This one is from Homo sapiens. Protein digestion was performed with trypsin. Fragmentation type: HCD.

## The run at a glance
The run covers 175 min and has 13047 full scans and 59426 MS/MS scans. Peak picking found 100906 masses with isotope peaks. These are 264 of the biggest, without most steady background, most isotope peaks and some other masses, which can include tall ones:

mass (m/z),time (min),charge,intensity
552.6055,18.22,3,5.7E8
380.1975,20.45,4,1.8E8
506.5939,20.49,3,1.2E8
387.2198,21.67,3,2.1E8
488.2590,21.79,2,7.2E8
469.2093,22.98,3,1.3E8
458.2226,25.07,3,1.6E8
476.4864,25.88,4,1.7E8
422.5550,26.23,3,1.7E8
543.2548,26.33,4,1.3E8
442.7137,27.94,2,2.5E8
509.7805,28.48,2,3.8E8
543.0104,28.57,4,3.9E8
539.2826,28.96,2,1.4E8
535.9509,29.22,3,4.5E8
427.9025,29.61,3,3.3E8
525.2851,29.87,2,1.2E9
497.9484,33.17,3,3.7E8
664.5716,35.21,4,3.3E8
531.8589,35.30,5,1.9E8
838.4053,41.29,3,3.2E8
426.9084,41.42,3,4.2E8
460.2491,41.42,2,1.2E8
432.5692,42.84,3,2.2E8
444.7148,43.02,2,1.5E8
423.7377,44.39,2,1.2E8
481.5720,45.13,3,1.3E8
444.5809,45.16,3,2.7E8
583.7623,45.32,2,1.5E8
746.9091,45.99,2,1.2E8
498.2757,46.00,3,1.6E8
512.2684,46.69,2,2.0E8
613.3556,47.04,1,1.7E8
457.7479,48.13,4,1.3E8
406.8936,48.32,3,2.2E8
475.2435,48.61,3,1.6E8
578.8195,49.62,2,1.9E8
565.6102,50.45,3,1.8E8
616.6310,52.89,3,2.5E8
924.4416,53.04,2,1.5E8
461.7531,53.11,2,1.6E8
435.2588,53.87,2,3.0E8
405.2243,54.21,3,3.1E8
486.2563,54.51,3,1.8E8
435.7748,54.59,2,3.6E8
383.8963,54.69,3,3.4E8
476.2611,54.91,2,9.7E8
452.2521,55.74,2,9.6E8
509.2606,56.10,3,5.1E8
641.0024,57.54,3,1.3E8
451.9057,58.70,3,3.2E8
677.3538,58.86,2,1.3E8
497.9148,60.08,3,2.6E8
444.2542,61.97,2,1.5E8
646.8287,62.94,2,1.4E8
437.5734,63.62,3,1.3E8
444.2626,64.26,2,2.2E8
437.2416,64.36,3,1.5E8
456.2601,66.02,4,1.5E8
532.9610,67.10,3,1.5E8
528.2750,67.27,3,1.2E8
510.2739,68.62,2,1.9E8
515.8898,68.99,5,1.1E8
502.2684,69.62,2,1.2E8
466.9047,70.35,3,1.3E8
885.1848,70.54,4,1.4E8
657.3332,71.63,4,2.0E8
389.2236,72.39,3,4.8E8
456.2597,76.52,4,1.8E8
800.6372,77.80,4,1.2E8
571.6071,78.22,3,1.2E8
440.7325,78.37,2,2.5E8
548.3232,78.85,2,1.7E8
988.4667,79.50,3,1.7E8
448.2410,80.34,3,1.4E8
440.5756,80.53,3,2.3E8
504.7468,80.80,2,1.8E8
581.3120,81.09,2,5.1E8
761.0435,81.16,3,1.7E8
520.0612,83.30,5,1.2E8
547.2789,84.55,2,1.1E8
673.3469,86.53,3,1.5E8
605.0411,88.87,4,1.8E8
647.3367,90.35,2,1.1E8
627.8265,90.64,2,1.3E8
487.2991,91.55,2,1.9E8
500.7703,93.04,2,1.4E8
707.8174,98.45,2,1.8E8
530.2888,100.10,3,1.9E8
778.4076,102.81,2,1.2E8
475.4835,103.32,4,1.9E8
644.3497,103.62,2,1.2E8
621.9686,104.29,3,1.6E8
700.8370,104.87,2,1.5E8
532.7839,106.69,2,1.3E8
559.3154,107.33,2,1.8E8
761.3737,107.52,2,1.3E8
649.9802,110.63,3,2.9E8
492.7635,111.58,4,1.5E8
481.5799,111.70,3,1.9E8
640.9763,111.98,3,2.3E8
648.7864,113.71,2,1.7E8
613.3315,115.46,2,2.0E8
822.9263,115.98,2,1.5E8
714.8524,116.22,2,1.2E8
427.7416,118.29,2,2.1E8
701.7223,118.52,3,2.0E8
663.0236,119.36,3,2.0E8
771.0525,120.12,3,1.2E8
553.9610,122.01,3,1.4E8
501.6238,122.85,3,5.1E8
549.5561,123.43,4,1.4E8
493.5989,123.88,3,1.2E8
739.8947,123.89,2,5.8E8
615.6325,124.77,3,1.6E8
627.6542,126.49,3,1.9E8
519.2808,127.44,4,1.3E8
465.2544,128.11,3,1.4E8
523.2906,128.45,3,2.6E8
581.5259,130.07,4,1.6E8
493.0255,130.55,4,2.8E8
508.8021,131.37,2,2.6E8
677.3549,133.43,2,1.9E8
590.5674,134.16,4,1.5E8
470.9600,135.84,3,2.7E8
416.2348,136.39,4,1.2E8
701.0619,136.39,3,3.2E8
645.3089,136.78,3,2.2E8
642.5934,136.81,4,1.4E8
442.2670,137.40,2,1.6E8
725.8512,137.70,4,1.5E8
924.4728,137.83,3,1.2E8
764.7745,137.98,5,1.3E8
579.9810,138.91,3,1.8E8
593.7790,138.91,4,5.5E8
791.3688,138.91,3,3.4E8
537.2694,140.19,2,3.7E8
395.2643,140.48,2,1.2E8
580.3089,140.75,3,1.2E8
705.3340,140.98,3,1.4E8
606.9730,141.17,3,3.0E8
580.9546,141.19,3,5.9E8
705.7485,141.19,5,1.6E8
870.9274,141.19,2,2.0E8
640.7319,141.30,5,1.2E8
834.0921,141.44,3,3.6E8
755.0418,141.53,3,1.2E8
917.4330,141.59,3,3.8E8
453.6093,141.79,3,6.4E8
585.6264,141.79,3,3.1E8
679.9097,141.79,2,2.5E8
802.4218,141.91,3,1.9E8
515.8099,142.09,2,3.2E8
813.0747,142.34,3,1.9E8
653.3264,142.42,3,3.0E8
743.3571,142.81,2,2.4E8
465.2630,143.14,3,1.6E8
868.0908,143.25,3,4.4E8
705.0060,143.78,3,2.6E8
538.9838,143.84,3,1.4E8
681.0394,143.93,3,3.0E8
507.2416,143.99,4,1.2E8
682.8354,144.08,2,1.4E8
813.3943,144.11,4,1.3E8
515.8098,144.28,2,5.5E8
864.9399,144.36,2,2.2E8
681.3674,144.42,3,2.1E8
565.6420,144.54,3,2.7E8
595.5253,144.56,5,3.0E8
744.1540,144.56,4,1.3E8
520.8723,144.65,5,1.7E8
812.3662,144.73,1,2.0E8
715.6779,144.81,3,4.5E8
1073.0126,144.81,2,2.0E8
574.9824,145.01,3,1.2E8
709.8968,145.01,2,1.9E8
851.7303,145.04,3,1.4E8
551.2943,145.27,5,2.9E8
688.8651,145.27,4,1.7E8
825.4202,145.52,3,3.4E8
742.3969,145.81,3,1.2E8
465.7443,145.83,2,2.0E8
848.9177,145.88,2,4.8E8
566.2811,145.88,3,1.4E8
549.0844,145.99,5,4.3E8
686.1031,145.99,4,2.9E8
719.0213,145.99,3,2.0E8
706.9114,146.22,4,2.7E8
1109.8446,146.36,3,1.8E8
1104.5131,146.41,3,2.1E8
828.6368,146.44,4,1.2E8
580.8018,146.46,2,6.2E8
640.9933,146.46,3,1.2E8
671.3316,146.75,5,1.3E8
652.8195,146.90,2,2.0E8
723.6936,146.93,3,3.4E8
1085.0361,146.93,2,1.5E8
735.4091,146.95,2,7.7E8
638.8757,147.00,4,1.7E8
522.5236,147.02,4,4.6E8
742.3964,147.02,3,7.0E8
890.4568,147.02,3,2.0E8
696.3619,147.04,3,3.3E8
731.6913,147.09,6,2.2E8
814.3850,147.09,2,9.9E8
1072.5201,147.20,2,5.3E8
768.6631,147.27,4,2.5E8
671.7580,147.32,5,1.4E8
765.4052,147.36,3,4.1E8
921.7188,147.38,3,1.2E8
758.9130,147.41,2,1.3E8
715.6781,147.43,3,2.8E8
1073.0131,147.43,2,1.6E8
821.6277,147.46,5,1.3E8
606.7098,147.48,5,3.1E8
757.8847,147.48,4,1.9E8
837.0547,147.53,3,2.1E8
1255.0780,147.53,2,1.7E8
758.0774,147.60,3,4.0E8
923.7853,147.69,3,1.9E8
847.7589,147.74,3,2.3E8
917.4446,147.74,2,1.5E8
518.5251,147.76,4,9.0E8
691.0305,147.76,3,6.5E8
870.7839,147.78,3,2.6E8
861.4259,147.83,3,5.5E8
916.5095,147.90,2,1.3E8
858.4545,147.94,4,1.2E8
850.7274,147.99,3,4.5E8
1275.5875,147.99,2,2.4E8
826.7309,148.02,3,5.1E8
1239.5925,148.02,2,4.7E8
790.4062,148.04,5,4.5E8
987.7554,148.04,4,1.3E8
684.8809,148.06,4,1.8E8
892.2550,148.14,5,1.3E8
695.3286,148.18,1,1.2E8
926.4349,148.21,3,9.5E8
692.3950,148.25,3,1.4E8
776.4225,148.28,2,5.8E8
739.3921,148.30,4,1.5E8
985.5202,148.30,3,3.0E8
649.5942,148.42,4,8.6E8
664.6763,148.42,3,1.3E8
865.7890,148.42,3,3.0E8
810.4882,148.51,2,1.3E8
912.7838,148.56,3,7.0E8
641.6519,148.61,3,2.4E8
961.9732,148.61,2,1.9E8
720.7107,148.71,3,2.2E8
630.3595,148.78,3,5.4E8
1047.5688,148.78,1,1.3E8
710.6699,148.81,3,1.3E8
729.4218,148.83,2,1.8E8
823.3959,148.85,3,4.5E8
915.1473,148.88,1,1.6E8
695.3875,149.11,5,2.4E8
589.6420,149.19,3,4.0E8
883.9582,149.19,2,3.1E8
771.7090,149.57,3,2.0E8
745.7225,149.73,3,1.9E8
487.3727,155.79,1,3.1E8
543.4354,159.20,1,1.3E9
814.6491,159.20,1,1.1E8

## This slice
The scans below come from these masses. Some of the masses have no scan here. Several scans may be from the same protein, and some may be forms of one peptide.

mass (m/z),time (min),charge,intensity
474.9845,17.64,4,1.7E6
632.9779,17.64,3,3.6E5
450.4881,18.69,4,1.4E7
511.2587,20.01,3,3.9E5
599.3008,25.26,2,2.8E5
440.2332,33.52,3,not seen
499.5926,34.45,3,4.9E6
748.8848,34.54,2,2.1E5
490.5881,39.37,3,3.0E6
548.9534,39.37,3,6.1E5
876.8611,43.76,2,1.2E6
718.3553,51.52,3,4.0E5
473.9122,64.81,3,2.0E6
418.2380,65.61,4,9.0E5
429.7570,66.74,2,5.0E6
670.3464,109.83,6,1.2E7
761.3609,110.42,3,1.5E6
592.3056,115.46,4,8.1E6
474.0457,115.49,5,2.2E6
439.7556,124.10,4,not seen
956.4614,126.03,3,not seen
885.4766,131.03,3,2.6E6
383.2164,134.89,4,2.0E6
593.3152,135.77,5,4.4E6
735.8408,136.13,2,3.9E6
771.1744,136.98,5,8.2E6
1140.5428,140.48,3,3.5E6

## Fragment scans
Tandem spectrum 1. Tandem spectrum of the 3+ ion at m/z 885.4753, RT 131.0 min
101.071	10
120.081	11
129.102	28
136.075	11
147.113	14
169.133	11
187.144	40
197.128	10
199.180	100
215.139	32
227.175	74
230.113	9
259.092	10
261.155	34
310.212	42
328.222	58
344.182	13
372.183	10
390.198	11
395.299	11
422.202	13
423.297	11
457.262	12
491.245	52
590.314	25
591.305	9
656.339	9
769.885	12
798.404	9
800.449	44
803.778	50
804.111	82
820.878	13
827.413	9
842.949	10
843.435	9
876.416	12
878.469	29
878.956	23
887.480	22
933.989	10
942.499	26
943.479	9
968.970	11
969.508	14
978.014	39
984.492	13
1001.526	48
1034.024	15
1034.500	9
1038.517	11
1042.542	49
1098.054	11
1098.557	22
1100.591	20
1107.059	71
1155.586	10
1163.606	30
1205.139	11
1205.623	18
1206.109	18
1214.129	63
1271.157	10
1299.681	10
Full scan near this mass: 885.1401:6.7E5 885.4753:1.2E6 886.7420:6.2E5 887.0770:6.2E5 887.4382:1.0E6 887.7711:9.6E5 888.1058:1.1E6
Assignments:
y1: 147.113
y2: 261.155
y3: 390.198
y4: 491.245
y5: 590.314
y7: 800.449
y8: 887.480
y9: 1001.526
y10: 1100.591
y12: 1299.681
y15^2+: 842.949
y16^2+: 878.469
y17^2+: 942.499
y18^2+: 978.014
y19^2+: 1042.542
y20^2+: 1107.059
y21^2+: 1163.606
y22^2+: 1214.129
b2: 227.175
b3: 328.222
y1-H2O: 129.102
y3-H2O: 372.183
y9-NH3: 984.492
y17-NH3^2+: 933.989
y19-NH3^2+: 1034.024
y20-H2O^2+: 1098.054
y20-NH3^2+: 1098.557
y22-NH3^2+: 1205.623
b3-H2O: 310.212
b4-H2O: 423.297
a2: 199.180
int LT-CO: 187.144
int LT-H2O: 197.128
int LT: 215.139
int TQ: 230.113
int EE: 259.092
int TLE: 344.182
int LTLE: 457.262
Q immonium: 101.071
Top candidate: LLTLEEAQARTQAQVNSPIVTENK as its M+1 isotope (firm)
Source protein: Rho GTPase-activating protein 32 (ARHGAP32, A7KAX9)

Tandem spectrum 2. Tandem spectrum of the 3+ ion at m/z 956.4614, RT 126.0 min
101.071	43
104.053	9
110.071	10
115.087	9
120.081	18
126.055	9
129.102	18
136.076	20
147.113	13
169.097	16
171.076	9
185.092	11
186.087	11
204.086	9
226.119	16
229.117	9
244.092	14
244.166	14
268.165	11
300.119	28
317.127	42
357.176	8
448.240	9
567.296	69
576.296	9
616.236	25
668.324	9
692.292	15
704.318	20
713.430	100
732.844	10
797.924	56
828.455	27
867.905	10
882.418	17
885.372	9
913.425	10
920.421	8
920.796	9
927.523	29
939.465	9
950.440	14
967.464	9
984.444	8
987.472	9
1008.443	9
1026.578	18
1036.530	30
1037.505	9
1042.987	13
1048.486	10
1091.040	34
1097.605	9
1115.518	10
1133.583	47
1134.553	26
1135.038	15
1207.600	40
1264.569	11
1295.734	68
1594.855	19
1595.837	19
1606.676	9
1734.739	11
Assignments:
y1: 147.113
y4: 448.240
y6: 576.296
y9: 939.465
y10: 1036.530
y11: 1133.583
y11^2+: 567.296
y20^2+: 1091.040
y21^2+: 1134.553
b2: 229.117
b3: 357.176
b9: 1037.505
b15: 1734.739
b15^2+: 867.905
b18^2+: 1008.443
y1-H2O: 129.102
parent-H2O^3+: 950.440
Q immonium: 101.071
F immonium: 120.081
Y immonium: 136.076
Top candidate: LDQDQSPPRFYSGDQPPSYLGASVDK (good)
Source protein: Rho GTPase-activating protein 32 (ARHGAP32, A7KAX9)

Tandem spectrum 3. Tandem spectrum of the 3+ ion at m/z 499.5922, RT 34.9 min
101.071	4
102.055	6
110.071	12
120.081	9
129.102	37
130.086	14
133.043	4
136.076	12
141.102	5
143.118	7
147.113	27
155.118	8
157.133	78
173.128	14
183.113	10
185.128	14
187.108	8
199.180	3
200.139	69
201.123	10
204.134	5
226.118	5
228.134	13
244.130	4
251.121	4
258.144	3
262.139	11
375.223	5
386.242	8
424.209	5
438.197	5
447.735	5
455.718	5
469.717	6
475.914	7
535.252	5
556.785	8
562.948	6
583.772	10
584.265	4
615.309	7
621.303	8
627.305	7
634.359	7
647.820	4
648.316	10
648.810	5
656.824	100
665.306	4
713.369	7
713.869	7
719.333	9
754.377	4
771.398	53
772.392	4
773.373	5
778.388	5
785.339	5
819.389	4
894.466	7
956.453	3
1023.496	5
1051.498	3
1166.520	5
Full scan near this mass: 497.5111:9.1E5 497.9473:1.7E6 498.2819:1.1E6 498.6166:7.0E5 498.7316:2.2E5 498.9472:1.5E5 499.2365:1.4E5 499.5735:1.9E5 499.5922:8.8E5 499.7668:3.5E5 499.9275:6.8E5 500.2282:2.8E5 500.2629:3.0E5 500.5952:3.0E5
Assignments:
y1: 147.113
y2: 262.139
y3: 375.223
y4: 535.252
y8: 956.453
y9^2+: 556.785
y10^2+: 621.303
y11^2+: 656.824
y12^2+: 713.369
y12^3+: 475.914
b2: 185.128
y1-H2O: 129.102
y1-NH3: 130.086
y2-H2O: 244.130
y11-H2O^2+: 647.820
y11-NH3^2+: 648.316
a2: 157.133
int NL-CO: 200.139
int NL: 228.134
E immonium: 102.055
H immonium: 110.071
C(cam) immonium: 133.043
y12^2+ M+1: 713.869
Top candidate: AIAERHGNLC(+57.02)LDK (firm)
Source protein: UDP-N-acetylglucosamine--peptide N-acetylglucosaminyltransferase 110 kDa subunit (OGT, O15294)

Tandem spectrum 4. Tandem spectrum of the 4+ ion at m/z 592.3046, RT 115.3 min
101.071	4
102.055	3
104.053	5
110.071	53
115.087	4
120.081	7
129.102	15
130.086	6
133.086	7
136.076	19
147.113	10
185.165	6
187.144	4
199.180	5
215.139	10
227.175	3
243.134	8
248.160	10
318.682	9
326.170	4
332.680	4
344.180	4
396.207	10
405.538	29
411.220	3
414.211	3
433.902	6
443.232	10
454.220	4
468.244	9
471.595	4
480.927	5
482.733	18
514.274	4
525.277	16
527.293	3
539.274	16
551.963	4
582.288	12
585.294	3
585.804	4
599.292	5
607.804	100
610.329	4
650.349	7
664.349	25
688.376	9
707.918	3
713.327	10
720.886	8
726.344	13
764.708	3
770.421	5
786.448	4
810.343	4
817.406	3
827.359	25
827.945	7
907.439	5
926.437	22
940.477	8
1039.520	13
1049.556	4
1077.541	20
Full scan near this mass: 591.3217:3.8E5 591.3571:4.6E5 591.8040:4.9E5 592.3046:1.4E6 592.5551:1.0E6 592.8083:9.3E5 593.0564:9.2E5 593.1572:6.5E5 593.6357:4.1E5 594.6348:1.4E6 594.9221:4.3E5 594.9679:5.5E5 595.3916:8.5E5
Assignments:
y1: 147.113
y2: 248.160
y3: 411.220
y4: 468.244
y5: 582.288
y6: 713.327
y8: 926.437
y9: 1039.520
b4: 414.211
b5: 527.293
b6: 664.349
b6^2+: 332.680
b8: 907.439
b8^2+: 454.220
b9^2+: 482.733
b10: 1077.541
b10^2+: 539.274
b11^2+: 607.804
b11^3+: 405.538
b12^3+: 443.232
b13^2+: 720.886
b13^3+: 480.927
b14^2+: 770.421
b15^3+: 551.963
y1-H2O: 129.102
y1-NH3: 130.086
y7-NH3: 810.343
b11-NH3^2+: 599.292
a2: 115.087
int IL-CO: 199.180
int IL: 227.175
Q immonium: 101.071
M immonium: 104.053
H immonium: 110.071
Y immonium: 136.076
Top candidate: AADRIHQDGIHILVNMNGYTK (firm)
Source protein: UDP-N-acetylglucosamine--peptide N-acetylglucosaminyltransferase 110 kDa subunit (OGT, O15294)

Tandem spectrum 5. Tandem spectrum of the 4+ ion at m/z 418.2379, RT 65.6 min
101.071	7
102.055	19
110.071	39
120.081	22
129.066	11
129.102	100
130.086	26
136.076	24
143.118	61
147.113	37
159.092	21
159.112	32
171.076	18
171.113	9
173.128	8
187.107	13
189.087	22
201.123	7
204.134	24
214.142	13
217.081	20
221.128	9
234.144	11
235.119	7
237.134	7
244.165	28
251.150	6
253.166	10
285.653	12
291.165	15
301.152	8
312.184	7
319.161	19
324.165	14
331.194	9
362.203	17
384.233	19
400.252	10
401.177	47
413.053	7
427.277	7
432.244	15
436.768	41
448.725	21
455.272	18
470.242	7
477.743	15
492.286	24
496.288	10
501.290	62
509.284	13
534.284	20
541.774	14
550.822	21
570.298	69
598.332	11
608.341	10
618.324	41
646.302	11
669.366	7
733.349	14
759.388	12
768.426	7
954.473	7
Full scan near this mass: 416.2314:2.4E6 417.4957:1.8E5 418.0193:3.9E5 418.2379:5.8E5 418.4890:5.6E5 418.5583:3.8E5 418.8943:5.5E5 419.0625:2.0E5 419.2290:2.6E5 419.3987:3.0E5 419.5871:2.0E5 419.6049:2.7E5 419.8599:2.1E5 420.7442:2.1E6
Assignments:
y1: 147.113
y2: 234.144
y3: 291.165
y4: 362.203
y9^2+: 436.768
y10^2+: 501.290
y11^2+: 550.822
y12^2+: 608.341
b3: 384.233
b4: 455.272
b5: 570.298
b5^2+: 285.653
b6: 669.366
b11^2+: 598.332
y1-H2O: 129.102
y1-NH3: 130.086
y10-H2O^2+: 492.286
b2-NH3: 253.166
a4: 427.277
E immonium: 102.055
Top candidate: LRNADVEARIGIAGSK (firm)
Source protein: Nuclear factor of activated T-cells 5 (NFAT5, O94916)
Apparently also in the isolation window: TDWLDGK/2 at m/z 417.70, with y2 204.134, b2 217.081, y3 319.161, y4 432.244, y5 618.324, y6 733.349

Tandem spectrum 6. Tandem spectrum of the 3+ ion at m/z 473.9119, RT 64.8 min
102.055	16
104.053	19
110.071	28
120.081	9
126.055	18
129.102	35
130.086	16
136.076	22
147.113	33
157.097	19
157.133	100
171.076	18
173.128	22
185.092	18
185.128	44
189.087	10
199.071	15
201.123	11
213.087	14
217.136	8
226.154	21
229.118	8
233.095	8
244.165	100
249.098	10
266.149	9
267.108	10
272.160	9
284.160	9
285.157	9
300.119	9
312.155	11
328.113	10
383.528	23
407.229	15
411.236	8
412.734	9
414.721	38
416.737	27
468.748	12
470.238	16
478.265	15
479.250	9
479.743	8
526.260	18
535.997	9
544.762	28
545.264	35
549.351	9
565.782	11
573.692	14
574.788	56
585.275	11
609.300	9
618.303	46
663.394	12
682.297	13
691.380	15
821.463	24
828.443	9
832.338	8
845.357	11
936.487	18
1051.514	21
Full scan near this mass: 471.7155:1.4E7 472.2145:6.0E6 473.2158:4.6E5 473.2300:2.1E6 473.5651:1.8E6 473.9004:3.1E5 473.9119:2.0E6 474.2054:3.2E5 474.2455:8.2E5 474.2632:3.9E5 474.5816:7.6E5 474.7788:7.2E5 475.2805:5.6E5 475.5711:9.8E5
Assignments:
y1: 147.113
y4: 549.351
y5: 663.394
y7: 821.463
y7^2+: 411.236
y8: 936.487
y8^2+: 468.748
y9: 1051.514
y9^2+: 526.260
y10^2+: 574.788
y10^3+: 383.528
y11^2+: 618.303
b2: 185.128
b3: 272.160
y1-H2O: 129.102
y1-NH3: 130.086
y10-H2O^2+: 565.782
y11-H2O^2+: 609.300
a2: 157.133
a3: 244.165
int SP-CO: 157.097
int LS-CO: 173.128
int SP: 185.092
int LS: 201.123
int PD: 213.087
int SPD: 300.119
int PDD: 328.113
F immonium: 120.081
Top candidate: ALSPDDGTNFRVK (firm)
Source protein: UDP-N-acetylglucosamine--peptide N-acetylglucosaminyltransferase 110 kDa subunit (OGT, O15294)

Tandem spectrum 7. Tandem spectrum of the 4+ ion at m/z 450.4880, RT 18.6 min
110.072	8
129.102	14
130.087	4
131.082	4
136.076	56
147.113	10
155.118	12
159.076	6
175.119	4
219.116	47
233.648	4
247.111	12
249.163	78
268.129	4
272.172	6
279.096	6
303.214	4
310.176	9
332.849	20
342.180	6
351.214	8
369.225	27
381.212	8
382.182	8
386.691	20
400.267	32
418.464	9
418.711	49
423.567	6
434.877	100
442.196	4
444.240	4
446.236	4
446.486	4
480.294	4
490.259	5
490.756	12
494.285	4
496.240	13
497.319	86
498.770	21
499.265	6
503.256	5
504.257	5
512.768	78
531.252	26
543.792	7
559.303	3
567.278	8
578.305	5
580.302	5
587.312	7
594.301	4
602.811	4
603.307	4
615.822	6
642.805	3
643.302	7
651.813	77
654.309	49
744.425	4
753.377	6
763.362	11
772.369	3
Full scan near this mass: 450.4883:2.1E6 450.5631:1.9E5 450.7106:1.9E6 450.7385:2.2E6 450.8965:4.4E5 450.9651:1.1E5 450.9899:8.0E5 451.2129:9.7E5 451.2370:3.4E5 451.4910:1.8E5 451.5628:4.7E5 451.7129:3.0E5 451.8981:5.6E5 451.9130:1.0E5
Assignments: none made
Top candidate: not identified

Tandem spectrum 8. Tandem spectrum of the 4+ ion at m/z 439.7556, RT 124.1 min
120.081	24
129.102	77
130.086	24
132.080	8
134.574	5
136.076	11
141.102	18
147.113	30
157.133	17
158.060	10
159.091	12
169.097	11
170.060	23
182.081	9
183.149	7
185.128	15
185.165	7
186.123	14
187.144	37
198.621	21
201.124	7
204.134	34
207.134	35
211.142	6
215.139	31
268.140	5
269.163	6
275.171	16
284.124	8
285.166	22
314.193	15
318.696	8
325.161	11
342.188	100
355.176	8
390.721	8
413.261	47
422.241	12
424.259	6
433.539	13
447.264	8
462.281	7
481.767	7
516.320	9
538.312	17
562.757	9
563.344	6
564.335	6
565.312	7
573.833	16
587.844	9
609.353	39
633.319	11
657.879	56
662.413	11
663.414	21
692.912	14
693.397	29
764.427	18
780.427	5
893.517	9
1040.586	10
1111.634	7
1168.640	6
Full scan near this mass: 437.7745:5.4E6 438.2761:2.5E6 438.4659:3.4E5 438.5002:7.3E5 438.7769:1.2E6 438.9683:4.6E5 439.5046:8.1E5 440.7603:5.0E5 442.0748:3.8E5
Assignments:
y1: 147.113
y7^2+: 424.259
y8^2+: 481.767
y9^2+: 538.312
y10^2+: 587.844
y12^2+: 692.912
y12^3+: 462.281
y1-H2O: 129.102
y1-NH3: 130.086
y2-NH3: 201.124
b3-NH3: 355.176
b5-H2O: 564.335
b5-NH3: 565.312
W immonium: 159.091
Top candidate: WGKPLVIDKLKEMAK (good); alternatively RQGVPADQLRVIFAGK as its M+1 isotope (speculative)
Source protein: Acyl-CoA dehydrogenase family member 11 (ACAD11, Q709F0)

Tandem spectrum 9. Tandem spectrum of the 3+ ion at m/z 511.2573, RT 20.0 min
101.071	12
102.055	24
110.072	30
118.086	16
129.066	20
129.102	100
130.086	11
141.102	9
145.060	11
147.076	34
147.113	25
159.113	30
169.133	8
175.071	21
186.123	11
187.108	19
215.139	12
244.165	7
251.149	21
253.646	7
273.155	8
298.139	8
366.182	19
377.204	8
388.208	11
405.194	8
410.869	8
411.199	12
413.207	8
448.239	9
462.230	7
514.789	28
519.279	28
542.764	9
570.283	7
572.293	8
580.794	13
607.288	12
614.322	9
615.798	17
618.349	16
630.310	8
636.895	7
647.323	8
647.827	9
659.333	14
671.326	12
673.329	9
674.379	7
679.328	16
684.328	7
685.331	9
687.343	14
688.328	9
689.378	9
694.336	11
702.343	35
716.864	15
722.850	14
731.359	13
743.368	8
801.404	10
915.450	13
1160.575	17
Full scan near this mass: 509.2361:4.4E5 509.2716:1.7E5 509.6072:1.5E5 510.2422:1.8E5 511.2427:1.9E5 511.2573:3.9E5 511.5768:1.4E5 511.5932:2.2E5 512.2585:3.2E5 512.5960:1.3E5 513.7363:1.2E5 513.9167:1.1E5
Assignments:
y1: 118.086
y6: 702.343
y7: 801.404
y8: 915.450
b2: 251.149
b3: 388.208
b6: 731.359
b6^2+: 366.182
b10^2+: 615.798
y2-H2O: 187.108
y6-H2O: 684.328
b10-NH3^2+: 607.288
Q immonium: 101.071
E immonium: 102.055
H immonium: 110.072
Top candidate: LHHTQNVERDPSV (firm)
Source protein: Rho GTPase-activating protein 32 (ARHGAP32, A7KAX9)

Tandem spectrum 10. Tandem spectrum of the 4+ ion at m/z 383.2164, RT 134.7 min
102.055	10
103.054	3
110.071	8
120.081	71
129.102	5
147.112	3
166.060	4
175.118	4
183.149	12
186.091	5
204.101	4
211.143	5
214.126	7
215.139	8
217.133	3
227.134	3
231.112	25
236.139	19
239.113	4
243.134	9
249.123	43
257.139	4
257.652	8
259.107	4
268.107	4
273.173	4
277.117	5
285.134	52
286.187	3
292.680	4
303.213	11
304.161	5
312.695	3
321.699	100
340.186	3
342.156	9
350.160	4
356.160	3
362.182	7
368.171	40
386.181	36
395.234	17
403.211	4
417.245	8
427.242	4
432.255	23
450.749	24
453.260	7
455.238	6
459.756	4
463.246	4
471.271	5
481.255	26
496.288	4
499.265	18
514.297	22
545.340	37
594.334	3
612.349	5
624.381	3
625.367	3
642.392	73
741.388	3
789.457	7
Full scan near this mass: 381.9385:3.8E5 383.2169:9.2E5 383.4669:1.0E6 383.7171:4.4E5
Assignments:
y1: 147.112
y2: 303.213
y3: 432.255
y4: 545.340
y4^2+: 273.173
y5: 642.392
y5^2+: 321.699
y6: 789.457
y6^2+: 395.234
y7^2+: 459.756
b2: 285.134
b3: 386.181
b4: 499.265
b5: 612.349
b6: 741.388
y1-H2O: 129.102
y2-NH3: 286.187
y5-H2O: 624.381
y5-NH3: 625.367
y5-H2O^2+: 312.695
y7-H2O^2+: 450.749
b3-H2O: 368.171
b4-H2O: 481.255
b5-H2O: 594.334
a2: 257.139
a4: 471.271
int PL-CO: 183.149
int PL: 211.143
int TI: 215.139
int HT: 239.113
int IE: 243.134
int EF-CO: 249.123
int EF-H2O: 259.107
int EF: 277.117
int PLE: 340.186
int PLER: 496.288
E immonium: 102.055
H immonium: 110.071
F immonium: 120.081
Top candidate: FHTIIEFPLERK (firm)
Source protein: Rho GTPase-activating protein 32 (ARHGAP32, A7KAX9)

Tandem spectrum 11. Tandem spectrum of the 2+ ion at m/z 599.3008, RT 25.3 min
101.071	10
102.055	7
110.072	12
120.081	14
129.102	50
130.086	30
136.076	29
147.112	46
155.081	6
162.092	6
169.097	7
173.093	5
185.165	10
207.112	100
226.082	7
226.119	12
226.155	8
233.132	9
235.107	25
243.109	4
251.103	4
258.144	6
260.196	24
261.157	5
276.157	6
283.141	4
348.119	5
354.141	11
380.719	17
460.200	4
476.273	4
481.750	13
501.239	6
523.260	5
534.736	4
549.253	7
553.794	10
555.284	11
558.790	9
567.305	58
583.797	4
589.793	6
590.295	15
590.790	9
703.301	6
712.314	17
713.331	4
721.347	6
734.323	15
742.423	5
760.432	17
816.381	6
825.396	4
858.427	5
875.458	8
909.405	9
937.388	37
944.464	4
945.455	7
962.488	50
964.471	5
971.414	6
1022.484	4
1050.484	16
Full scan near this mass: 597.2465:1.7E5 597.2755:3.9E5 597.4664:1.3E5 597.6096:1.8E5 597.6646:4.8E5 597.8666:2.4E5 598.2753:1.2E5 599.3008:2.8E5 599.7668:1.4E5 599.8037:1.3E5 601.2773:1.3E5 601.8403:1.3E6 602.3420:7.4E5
Assignments:
y1: 147.112
y2: 260.196
y4: 476.273
y6: 760.432
y6^2+: 380.719
y7: 875.458
y8: 962.488
y8^2+: 481.750
y9^2+: 555.284
b2: 235.107
b9: 1050.484
y1-H2O: 129.102
y1-NH3: 130.086
y6-H2O: 742.423
y7-NH3: 858.427
y8-NH3: 945.455
b8-H2O^2+: 460.200
a2: 207.112
a9: 1022.484
parent-H2O^2+: 589.793
int QRSE: 501.239
Q immonium: 101.071
E immonium: 102.055
F immonium: 120.081
parent-H2O^2+ M+1: 590.295
Top candidate: SFSDQRSELK as its M+1 isotope (firm)
Source protein: Isoform Mitochondrial of Lysine--tRNA ligase (KARS1, Q15046-2)

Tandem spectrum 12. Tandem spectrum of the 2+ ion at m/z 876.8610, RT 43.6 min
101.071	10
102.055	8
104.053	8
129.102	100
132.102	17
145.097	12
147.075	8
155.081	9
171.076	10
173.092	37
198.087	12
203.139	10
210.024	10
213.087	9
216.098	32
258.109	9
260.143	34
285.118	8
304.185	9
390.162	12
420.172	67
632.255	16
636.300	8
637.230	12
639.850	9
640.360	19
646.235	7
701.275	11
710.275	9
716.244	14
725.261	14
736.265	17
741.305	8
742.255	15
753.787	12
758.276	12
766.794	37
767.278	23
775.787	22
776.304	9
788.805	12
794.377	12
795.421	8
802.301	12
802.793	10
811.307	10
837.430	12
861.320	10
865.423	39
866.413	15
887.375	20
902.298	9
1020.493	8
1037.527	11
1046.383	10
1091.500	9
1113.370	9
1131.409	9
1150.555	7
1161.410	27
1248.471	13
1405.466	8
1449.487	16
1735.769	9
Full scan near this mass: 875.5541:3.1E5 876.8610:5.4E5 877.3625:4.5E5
Assignments:
y1: 132.102
y2: 203.139
y3: 304.185
b2: 260.143
b3: 420.172
b5: 632.255
b8: 861.320
b10: 1046.383
b11: 1161.410
b12: 1248.471
b14^2+: 725.261
b15^2+: 775.787
b16^2+: 811.307
b15-H2O^2+: 766.794
b15-NH3^2+: 767.278
b16-H2O^2+: 802.301
b16-NH3^2+: 802.793
int SSNT: 390.162
M immonium: 104.053
Top candidate: MKC(+57.02)PDGGDNADSSNTAL (firm)
Source protein: UDP-N-acetylglucosamine--peptide N-acetylglucosaminyltransferase 110 kDa subunit (OGT, O15294)

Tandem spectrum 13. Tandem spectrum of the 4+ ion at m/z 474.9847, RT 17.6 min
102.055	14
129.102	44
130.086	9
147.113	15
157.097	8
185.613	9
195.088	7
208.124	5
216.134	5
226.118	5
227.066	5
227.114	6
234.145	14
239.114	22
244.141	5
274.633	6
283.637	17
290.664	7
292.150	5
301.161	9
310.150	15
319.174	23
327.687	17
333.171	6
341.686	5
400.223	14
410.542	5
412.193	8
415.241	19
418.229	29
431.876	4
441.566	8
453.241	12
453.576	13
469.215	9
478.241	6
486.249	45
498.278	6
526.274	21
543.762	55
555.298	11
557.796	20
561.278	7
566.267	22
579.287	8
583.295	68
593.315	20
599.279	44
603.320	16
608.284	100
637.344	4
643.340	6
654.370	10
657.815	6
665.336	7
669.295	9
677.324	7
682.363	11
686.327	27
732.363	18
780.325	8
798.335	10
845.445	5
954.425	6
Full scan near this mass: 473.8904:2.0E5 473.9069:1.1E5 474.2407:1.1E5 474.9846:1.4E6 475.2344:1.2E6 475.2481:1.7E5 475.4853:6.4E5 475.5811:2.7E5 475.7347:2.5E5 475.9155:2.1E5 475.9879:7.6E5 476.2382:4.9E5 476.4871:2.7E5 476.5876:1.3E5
Assignments:
y1: 147.113
y2: 234.145
y4: 418.229
y6: 643.340
y7^2+: 400.223
y9^2+: 486.249
y10^2+: 543.762
y11^2+: 608.284
y12^2+: 657.815
y13^2+: 686.327
b2: 244.141
b3: 301.161
b5: 526.274
b6: 583.295
b6^2+: 292.150
b7: 682.363
b7^2+: 341.686
y1-H2O: 129.102
y1-NH3: 130.086
y2-H2O: 216.134
y11-H2O^2+: 599.279
y13-H2O^2+: 677.324
b2-NH3: 227.114
b6-NH3: 566.267
b6-NH3^2+: 283.637
b7-NH3: 665.336
b7-NH3^2+: 333.171
a5: 498.278
a6: 555.298
a7: 654.370
int GV: 157.097
int PQ: 226.118
E immonium: 102.055
Top candidate: SRGPQGVEDGDRPQPSSK (firm)
Source protein: Corrinoid adenosyltransferase MMAB (MMAB, Q96EY8)

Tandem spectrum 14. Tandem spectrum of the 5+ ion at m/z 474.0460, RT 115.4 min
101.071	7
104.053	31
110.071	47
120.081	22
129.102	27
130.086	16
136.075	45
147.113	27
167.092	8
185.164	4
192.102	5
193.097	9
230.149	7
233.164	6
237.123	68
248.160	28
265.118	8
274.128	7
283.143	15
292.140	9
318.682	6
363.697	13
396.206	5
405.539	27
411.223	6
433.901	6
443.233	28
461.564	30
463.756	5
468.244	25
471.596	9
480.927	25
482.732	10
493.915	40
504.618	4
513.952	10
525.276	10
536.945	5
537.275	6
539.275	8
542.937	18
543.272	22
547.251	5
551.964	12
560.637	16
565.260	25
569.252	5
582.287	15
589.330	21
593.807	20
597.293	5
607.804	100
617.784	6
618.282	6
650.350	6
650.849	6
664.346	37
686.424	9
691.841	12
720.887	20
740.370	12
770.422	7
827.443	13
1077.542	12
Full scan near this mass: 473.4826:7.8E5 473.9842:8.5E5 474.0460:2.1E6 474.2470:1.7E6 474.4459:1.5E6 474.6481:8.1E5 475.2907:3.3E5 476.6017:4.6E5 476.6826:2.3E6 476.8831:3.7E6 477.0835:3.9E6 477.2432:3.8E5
The same neutral mass as scan 4, in a different charge state and at about the same time. Recurring here: that scan's b13^3+, b14^2+, b15^3+, y1, y2, y3, y4 and y5.
Assignments:
y1: 147.113
y2: 248.160
y3: 411.223
y4: 468.244
y5: 582.287
b6: 664.346
b9^2+: 482.732
b10: 1077.542
b10^2+: 539.275
b11^2+: 607.804
b11^3+: 405.539
b12^3+: 443.233
b13^2+: 720.887
b13^3+: 480.927
b14^2+: 770.422
b14^3+: 513.952
b15^2+: 827.443
b15^3+: 551.964
y1-H2O: 129.102
y1-NH3: 130.086
y2-H2O: 230.149
y5-NH3: 565.260
int YT-CO: 237.123
int YT: 265.118
Q immonium: 101.071
M immonium: 104.053
H immonium: 110.071
Y immonium: 136.075
Top candidate: AADRIHQDGIHILVNMNGYTK (firm)
Source protein: UDP-N-acetylglucosamine--peptide N-acetylglucosaminyltransferase 110 kDa subunit (OGT, O15294)

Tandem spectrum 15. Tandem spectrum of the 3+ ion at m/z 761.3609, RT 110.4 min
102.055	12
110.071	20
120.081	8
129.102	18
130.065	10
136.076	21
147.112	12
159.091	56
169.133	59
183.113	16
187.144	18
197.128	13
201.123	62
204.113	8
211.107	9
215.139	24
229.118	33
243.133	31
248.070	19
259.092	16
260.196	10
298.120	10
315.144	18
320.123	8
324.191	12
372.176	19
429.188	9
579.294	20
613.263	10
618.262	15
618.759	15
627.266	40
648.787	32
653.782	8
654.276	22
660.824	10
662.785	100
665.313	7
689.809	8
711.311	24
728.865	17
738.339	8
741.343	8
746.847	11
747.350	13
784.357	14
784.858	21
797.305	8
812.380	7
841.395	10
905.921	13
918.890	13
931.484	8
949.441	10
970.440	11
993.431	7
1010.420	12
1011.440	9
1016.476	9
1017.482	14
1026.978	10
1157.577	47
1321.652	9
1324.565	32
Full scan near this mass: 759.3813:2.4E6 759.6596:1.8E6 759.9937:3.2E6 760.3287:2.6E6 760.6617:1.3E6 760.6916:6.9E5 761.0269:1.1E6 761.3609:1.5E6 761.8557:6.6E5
Assignments:
y1: 147.112
y2: 260.196
y8: 931.484
y10: 1157.577
y10^2+: 579.294
y11^2+: 660.824
y13^2+: 784.357
b2: 229.118
y1-H2O: 129.102
y17-H2O^2+: 1017.482
b2-H2O: 211.107
b3-H2O: 324.191
a1: 102.055
a2: 201.123
int LEE: 372.176
Y immonium: 136.076
y13^2+ M+1: 784.858
Top candidate: EVLEEISC(+57.02)YPENNDAKELK as its M+2 isotope (good)
Source protein: Peripheral plasma membrane protein CASK (CASK, O14936)

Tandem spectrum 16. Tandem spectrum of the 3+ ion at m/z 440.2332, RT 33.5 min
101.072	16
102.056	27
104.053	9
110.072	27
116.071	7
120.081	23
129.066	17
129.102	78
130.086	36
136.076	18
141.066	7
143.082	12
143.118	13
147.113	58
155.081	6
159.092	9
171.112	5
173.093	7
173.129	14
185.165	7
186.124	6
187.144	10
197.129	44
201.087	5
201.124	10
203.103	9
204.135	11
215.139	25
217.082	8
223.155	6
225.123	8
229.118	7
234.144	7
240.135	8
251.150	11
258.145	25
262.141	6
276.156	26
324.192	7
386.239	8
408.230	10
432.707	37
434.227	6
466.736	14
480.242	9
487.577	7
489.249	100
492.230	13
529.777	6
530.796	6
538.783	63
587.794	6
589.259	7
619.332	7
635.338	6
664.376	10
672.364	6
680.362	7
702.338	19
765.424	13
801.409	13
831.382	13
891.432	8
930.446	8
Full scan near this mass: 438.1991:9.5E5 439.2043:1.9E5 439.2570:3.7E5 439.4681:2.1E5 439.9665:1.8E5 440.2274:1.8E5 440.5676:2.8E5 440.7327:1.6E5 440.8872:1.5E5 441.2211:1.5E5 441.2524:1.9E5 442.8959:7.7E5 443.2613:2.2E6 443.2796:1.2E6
Assignments:
y1: 147.113
y2: 276.156
y3^2+: 203.103
y4: 492.230
y7^2+: 432.707
y8^2+: 489.249
y9^2+: 538.783
y1-H2O: 129.102
y1-NH3: 130.086
y2-H2O: 258.145
y8-H2O^2+: 480.242
y9-H2O^2+: 529.777
b2-H2O: 225.123
b3-H2O: 324.192
a1: 102.056
a2: 215.139
parent-H2O^3+: 434.227
int SE: 217.082
Top candidate: ELVLRSESEEK (firm)
Source protein: Inositol polyphosphate-5-phosphatase A (INPP5A, Q14642)

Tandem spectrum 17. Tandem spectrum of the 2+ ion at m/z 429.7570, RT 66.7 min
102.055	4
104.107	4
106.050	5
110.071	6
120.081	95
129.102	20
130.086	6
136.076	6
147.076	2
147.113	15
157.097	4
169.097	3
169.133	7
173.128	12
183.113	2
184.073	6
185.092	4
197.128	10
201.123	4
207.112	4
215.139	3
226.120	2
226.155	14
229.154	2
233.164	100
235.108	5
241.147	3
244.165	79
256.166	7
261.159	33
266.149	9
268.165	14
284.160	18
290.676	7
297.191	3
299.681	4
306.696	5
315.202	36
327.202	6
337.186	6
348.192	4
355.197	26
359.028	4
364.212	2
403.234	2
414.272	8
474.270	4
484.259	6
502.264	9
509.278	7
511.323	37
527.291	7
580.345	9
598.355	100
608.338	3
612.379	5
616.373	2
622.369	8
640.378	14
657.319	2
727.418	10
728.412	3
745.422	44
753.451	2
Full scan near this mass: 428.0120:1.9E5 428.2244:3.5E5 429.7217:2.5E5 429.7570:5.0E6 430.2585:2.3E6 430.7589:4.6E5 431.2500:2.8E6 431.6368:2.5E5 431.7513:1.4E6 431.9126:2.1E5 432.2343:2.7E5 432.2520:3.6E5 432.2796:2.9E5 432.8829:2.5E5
Assignments:
y1: 147.113
y2: 244.165
y3: 315.202
y4: 414.272
y5: 511.323
y5^2+: 256.166
y6: 598.355
y6^2+: 299.681
y7: 745.422
b2: 261.159
b3: 348.192
y1-H2O: 129.102
y1-NH3: 130.086
y2-H2O: 226.155
y3-H2O: 297.191
y6-H2O: 580.345
y6-H2O^2+: 290.676
y7-H2O: 727.418
y7-H2O^2+: 364.212
a2: 233.164
int SP-CO: 157.097
int AP: 169.097
int PV-CO: 169.133
int SP: 185.092
int PV: 197.128
int FS-CO: 207.112
int FS: 235.108
int SPV-H2O: 266.149
int PVA: 268.165
int SPV: 284.160
int SPVA: 355.197
F immonium: 120.081
Top candidate: IFSPVAPK (firm)
Source protein: UDP-N-acetylglucosamine--peptide N-acetylglucosaminyltransferase 110 kDa subunit (OGT, O15294)

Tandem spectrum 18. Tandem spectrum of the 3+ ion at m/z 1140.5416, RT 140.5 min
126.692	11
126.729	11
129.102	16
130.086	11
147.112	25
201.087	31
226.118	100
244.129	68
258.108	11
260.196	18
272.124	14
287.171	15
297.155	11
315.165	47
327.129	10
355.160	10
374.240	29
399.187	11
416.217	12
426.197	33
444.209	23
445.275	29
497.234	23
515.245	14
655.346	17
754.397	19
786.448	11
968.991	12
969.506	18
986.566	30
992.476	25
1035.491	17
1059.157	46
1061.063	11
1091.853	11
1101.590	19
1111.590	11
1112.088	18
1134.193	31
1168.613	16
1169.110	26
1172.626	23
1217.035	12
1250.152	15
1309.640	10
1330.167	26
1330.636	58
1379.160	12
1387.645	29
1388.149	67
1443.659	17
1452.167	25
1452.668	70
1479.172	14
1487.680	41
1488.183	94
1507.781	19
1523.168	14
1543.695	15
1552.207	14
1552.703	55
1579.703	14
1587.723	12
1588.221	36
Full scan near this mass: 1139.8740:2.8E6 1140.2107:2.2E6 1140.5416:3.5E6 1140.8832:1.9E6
Assignments:
y1: 147.112
y2: 260.196
y3: 374.240
y4: 445.275
y7: 786.448
y9: 986.566
y10: 1101.590
y11: 1172.626
y12^2+: 655.346
y14: 1507.781
y14^2+: 754.397
y17^2+: 968.991
y19^2+: 1061.063
y20^2+: 1111.590
y21^2+: 1169.110
y23^2+: 1330.636
y24^2+: 1388.149
y25^2+: 1452.668
y26^2+: 1488.183
y27^2+: 1552.703
y28^2+: 1588.221
y28^3+: 1059.157
b3: 244.129
b4: 315.165
b5: 444.209
b6: 515.245
b22^2+: 1217.035
b27^2+: 1487.680
b28^2+: 1523.168
y1-H2O: 129.102
y1-NH3: 130.086
y24-H2O^2+: 1379.160
y25-H2O^2+: 1443.659
y27-H2O^2+: 1543.695
y28-NH3^2+: 1579.703
b3-H2O: 226.118
b4-H2O: 297.155
b5-H2O: 426.197
b6-H2O: 497.234
b27-NH3^2+: 1479.172
a4: 287.171
a5: 416.217
parent-H2O^3+: 1134.193
int AE: 201.087
int AEA: 272.124
y20^2+ M+1: 1112.088
Top candidate: GSVAEAEDC(+57.02)YN(+0.98)TALRLC(+57.02)PTHADSLNNLANIK as its M+1 isotope (good)
Source protein: UDP-N-acetylglucosamine--peptide N-acetylglucosaminyltransferase 110 kDa subunit (OGT, O15294)

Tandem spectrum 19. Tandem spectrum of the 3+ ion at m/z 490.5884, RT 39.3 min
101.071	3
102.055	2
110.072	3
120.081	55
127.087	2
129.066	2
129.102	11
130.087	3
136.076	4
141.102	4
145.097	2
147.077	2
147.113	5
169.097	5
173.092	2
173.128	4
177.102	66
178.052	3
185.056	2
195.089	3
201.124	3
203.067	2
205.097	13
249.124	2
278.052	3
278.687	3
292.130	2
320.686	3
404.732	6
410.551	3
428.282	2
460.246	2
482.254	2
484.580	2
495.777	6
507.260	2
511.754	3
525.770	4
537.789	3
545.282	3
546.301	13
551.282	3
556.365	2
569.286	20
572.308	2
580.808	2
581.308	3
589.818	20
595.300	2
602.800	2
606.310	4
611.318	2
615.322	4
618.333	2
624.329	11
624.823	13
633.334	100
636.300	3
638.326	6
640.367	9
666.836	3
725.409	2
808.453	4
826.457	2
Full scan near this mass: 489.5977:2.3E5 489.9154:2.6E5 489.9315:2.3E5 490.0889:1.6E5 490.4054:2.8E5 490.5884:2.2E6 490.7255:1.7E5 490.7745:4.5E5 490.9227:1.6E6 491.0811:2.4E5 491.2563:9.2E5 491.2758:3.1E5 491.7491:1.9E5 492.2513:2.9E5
Assignments:
y1: 147.113
y4: 556.365
y4^2+: 278.687
y8^2+: 495.777
y9^2+: 546.301
y10^2+: 589.818
y11^2+: 633.334
b2: 205.097
b3: 292.130
y1-H2O: 129.102
y1-NH3: 130.087
y6-NH3: 725.409
y7-NH3: 826.457
y9-NH3^2+: 537.789
y10-H2O^2+: 580.808
y10-NH3^2+: 581.308
y11-H2O^2+: 624.329
y11-NH3^2+: 624.823
a2: 177.102
parent-H2O^3+: 484.580
int TF: 249.124
E immonium: 102.055
F immonium: 120.081
Top candidate: GFSSTFTGERRPK (firm)
Source protein: Corrinoid adenosyltransferase MMAB (MMAB, Q96EY8)

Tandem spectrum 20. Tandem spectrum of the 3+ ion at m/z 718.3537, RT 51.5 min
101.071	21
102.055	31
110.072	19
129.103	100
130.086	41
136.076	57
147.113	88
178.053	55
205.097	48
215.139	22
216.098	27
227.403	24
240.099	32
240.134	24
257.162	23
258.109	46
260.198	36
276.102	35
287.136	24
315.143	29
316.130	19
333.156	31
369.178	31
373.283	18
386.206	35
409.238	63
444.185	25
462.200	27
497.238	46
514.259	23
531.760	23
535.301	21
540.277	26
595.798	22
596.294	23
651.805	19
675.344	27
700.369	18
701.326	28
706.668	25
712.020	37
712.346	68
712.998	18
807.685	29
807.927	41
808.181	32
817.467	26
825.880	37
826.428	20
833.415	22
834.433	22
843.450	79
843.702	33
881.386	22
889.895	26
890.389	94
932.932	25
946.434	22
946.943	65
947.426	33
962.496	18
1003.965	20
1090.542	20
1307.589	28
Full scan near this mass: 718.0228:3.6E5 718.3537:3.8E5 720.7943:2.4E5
Assignments:
y1: 147.113
y2: 260.198
y3: 373.283
y7: 833.415
b4: 535.301
b9^2+: 531.760
b10^2+: 595.798
b15^2+: 889.895
b16^2+: 946.434
y1-H2O: 129.103
y1-NH3: 130.086
b15-NH3^2+: 881.386
parent-NH3^3+: 712.020
Q immonium: 101.071
E immonium: 102.055
Y immonium: 136.076
b10^2+ M+1: 596.294
b15^2+ M+1: 890.389
b16^2+ M+1: 946.943
Top candidate: YSRKPNVGC(+57.02)QQDSEELLK as its M+2 isotope (fair); alternatively YSRKPNVGC(+57.02)QQ(+0.98)DSEELLK as its M+1 isotope (speculative); alternatively YSRKPNVGC(+57.02)Q(+0.98)QDSEELLK as its M+1 isotope (speculative)
Source protein: Ubiquitin-like modifier-activating enzyme 6 (UBA6, A0AVT1)

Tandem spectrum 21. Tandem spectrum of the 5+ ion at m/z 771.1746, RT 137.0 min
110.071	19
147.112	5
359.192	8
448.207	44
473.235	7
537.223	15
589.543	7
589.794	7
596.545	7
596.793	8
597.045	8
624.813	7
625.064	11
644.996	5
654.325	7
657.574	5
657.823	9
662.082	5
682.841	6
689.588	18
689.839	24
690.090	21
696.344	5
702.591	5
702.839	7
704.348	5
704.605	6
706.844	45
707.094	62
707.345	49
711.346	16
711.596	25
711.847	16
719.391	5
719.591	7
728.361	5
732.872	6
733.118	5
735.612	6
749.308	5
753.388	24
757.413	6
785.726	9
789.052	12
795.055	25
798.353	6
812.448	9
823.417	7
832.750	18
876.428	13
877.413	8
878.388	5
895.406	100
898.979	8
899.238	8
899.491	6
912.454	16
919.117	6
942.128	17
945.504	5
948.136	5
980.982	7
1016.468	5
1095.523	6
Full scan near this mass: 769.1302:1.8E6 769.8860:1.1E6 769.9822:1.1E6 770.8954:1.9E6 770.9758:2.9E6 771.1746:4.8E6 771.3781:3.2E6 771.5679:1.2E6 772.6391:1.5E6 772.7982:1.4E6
Assignments:
y1: 147.112
y3: 359.192
y4: 473.235
y7: 798.353
y8: 895.406
y8^2+: 448.207
y10: 1095.523
b14^2+: 753.388
b17^2+: 912.454
b18^2+: 980.982
b18^3+: 654.325
b22^3+: 795.055
b23^3+: 832.750
b24^3+: 876.428
b25^3+: 919.117
y8-NH3: 878.388
int PGMHN: 537.223
H immonium: 110.071
Top candidate: LSDGRLRVGYVSSDFGNHPTSHLMQSIPGMHNPDK as its M+2 isotope (fair); alternatively LSDGRLRVGYVSSDFGNHPTSHLMQ(+0.98)SIPGMHNPDK as its M+1 isotope (speculative)
Source protein: UDP-N-acetylglucosamine--peptide N-acetylglucosaminyltransferase 110 kDa subunit (OGT, O15294)

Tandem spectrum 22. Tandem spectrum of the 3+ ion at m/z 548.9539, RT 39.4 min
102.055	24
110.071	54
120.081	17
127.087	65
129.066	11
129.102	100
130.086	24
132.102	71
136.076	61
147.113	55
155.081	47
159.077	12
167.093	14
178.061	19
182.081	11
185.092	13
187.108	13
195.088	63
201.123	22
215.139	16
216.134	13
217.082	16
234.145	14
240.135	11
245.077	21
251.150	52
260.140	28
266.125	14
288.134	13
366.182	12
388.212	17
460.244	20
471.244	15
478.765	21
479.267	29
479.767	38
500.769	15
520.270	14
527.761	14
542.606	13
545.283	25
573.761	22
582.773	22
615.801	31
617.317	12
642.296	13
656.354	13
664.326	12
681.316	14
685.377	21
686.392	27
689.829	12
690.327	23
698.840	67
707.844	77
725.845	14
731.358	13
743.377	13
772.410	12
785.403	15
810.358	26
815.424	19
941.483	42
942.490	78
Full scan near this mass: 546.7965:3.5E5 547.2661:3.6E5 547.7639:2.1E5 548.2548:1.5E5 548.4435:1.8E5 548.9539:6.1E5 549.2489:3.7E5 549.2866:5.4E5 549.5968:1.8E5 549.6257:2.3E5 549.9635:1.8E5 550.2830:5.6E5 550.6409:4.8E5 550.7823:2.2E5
Compared with scan 9, this peptide measures about 113.09 Da heavier. Shared peaks include scan 9's b2, b3, b6, b6^2+ and b10^2+. Moved by the same mass: scan 9's y6 to 815.424 (y7 here).
Assignments:
y1: 132.102
y7: 815.424
b2: 251.150
b3: 388.212
b5: 617.317
b6: 731.358
b6^2+: 366.182
b10^2+: 615.801
b11^2+: 664.326
b12^2+: 707.844
b4-H2O: 471.244
b12-H2O^2+: 698.840
E immonium: 102.055
H immonium: 110.071
Top candidate: LHHTQNVERDPSVL (firm)
Source protein: Rho GTPase-activating protein 32 (ARHGAP32, A7KAX9)

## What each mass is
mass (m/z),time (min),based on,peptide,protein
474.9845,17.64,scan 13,SRGPQGVEDGDRPQPSSK,MMAB
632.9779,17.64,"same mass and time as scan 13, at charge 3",SRGPQGVEDGDRPQPSSK,MMAB
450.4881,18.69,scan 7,unknown,-
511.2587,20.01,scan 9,LHHTQNVERDPSV,ARHGAP32
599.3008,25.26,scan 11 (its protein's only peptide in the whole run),SFSDQRSELK as its M+1 isotope,KARS1 (rests on one peptide)
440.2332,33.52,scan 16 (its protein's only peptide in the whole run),ELVLRSESEEK,INPP5A (rests on one peptide)
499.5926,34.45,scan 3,AIAERHGNLC(+57.02)LDK,OGT
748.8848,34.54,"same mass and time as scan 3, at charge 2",AIAERHGNLC(+57.02)LDK,OGT
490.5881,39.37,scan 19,GFSSTFTGERRPK,MMAB
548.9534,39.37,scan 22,LHHTQNVERDPSVL,ARHGAP32
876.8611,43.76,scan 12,MKC(+57.02)PDGGDNADSSNTAL,OGT
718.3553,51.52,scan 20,YSRKPNVGC(+57.02)QQDSEELLK as its M+2 isotope (uncertain),UBA6
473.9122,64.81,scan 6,ALSPDDGTNFRVK,OGT
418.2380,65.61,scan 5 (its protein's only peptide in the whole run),LRNADVEARIGIAGSK,NFAT5 (rests on one peptide)
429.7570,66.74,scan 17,IFSPVAPK,OGT
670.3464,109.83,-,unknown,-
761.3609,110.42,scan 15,EVLEEISC(+57.02)YPENNDAKELK as its M+2 isotope,CASK
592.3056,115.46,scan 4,AADRIHQDGIHILVNMNGYTK,OGT
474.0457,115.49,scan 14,AADRIHQDGIHILVNMNGYTK,OGT
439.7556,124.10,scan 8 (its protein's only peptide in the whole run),WGKPLVIDKLKEMAK,ACAD11 (rests on one peptide)
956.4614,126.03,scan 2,LDQDQSPPRFYSGDQPPSYLGASVDK,ARHGAP32
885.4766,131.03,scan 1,LLTLEEAQARTQAQVNSPIVTENK as its M+1 isotope,ARHGAP32
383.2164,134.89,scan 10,FHTIIEFPLERK,ARHGAP32
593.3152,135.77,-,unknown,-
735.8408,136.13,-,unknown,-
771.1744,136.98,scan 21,LSDGRLRVGYVSSDFGNHPTSHLMQSIPGMHNPDK as its M+2 isotope (uncertain),OGT
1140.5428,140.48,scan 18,GSVAEAEDC(+57.02)YN(+0.98)TALRLC(+57.02)PTHADSLNNLANIK as its M+1 isotope,OGT

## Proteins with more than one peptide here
- Scans 1, 2, 9, 10 and 22: 5 peptides of Rho GTPase-activating protein 32 (ARHGAP32, A7KAX9). These scans cover residues 597-620, 635-646, 1198-1223 and 1991-2004 of its 2087 residues.
- Scans 3, 4, 6, 12, 14, 17, 18 and 21: 7 peptides of UDP-N-acetylglucosamine--peptide N-acetylglucosaminyltransferase 110 kDa subunit (OGT, O15294). These scans cover residues 307-337, 522-534, 551-585, 592-604, 624-644, 756-772 and 901-908 of its 1046 residues.
- Scans 13 and 19: 2 peptides of Corrinoid adenosyltransferase MMAB (MMAB, Q96EY8). These scans cover residues 34-51 and 66-78 of its 250 residues.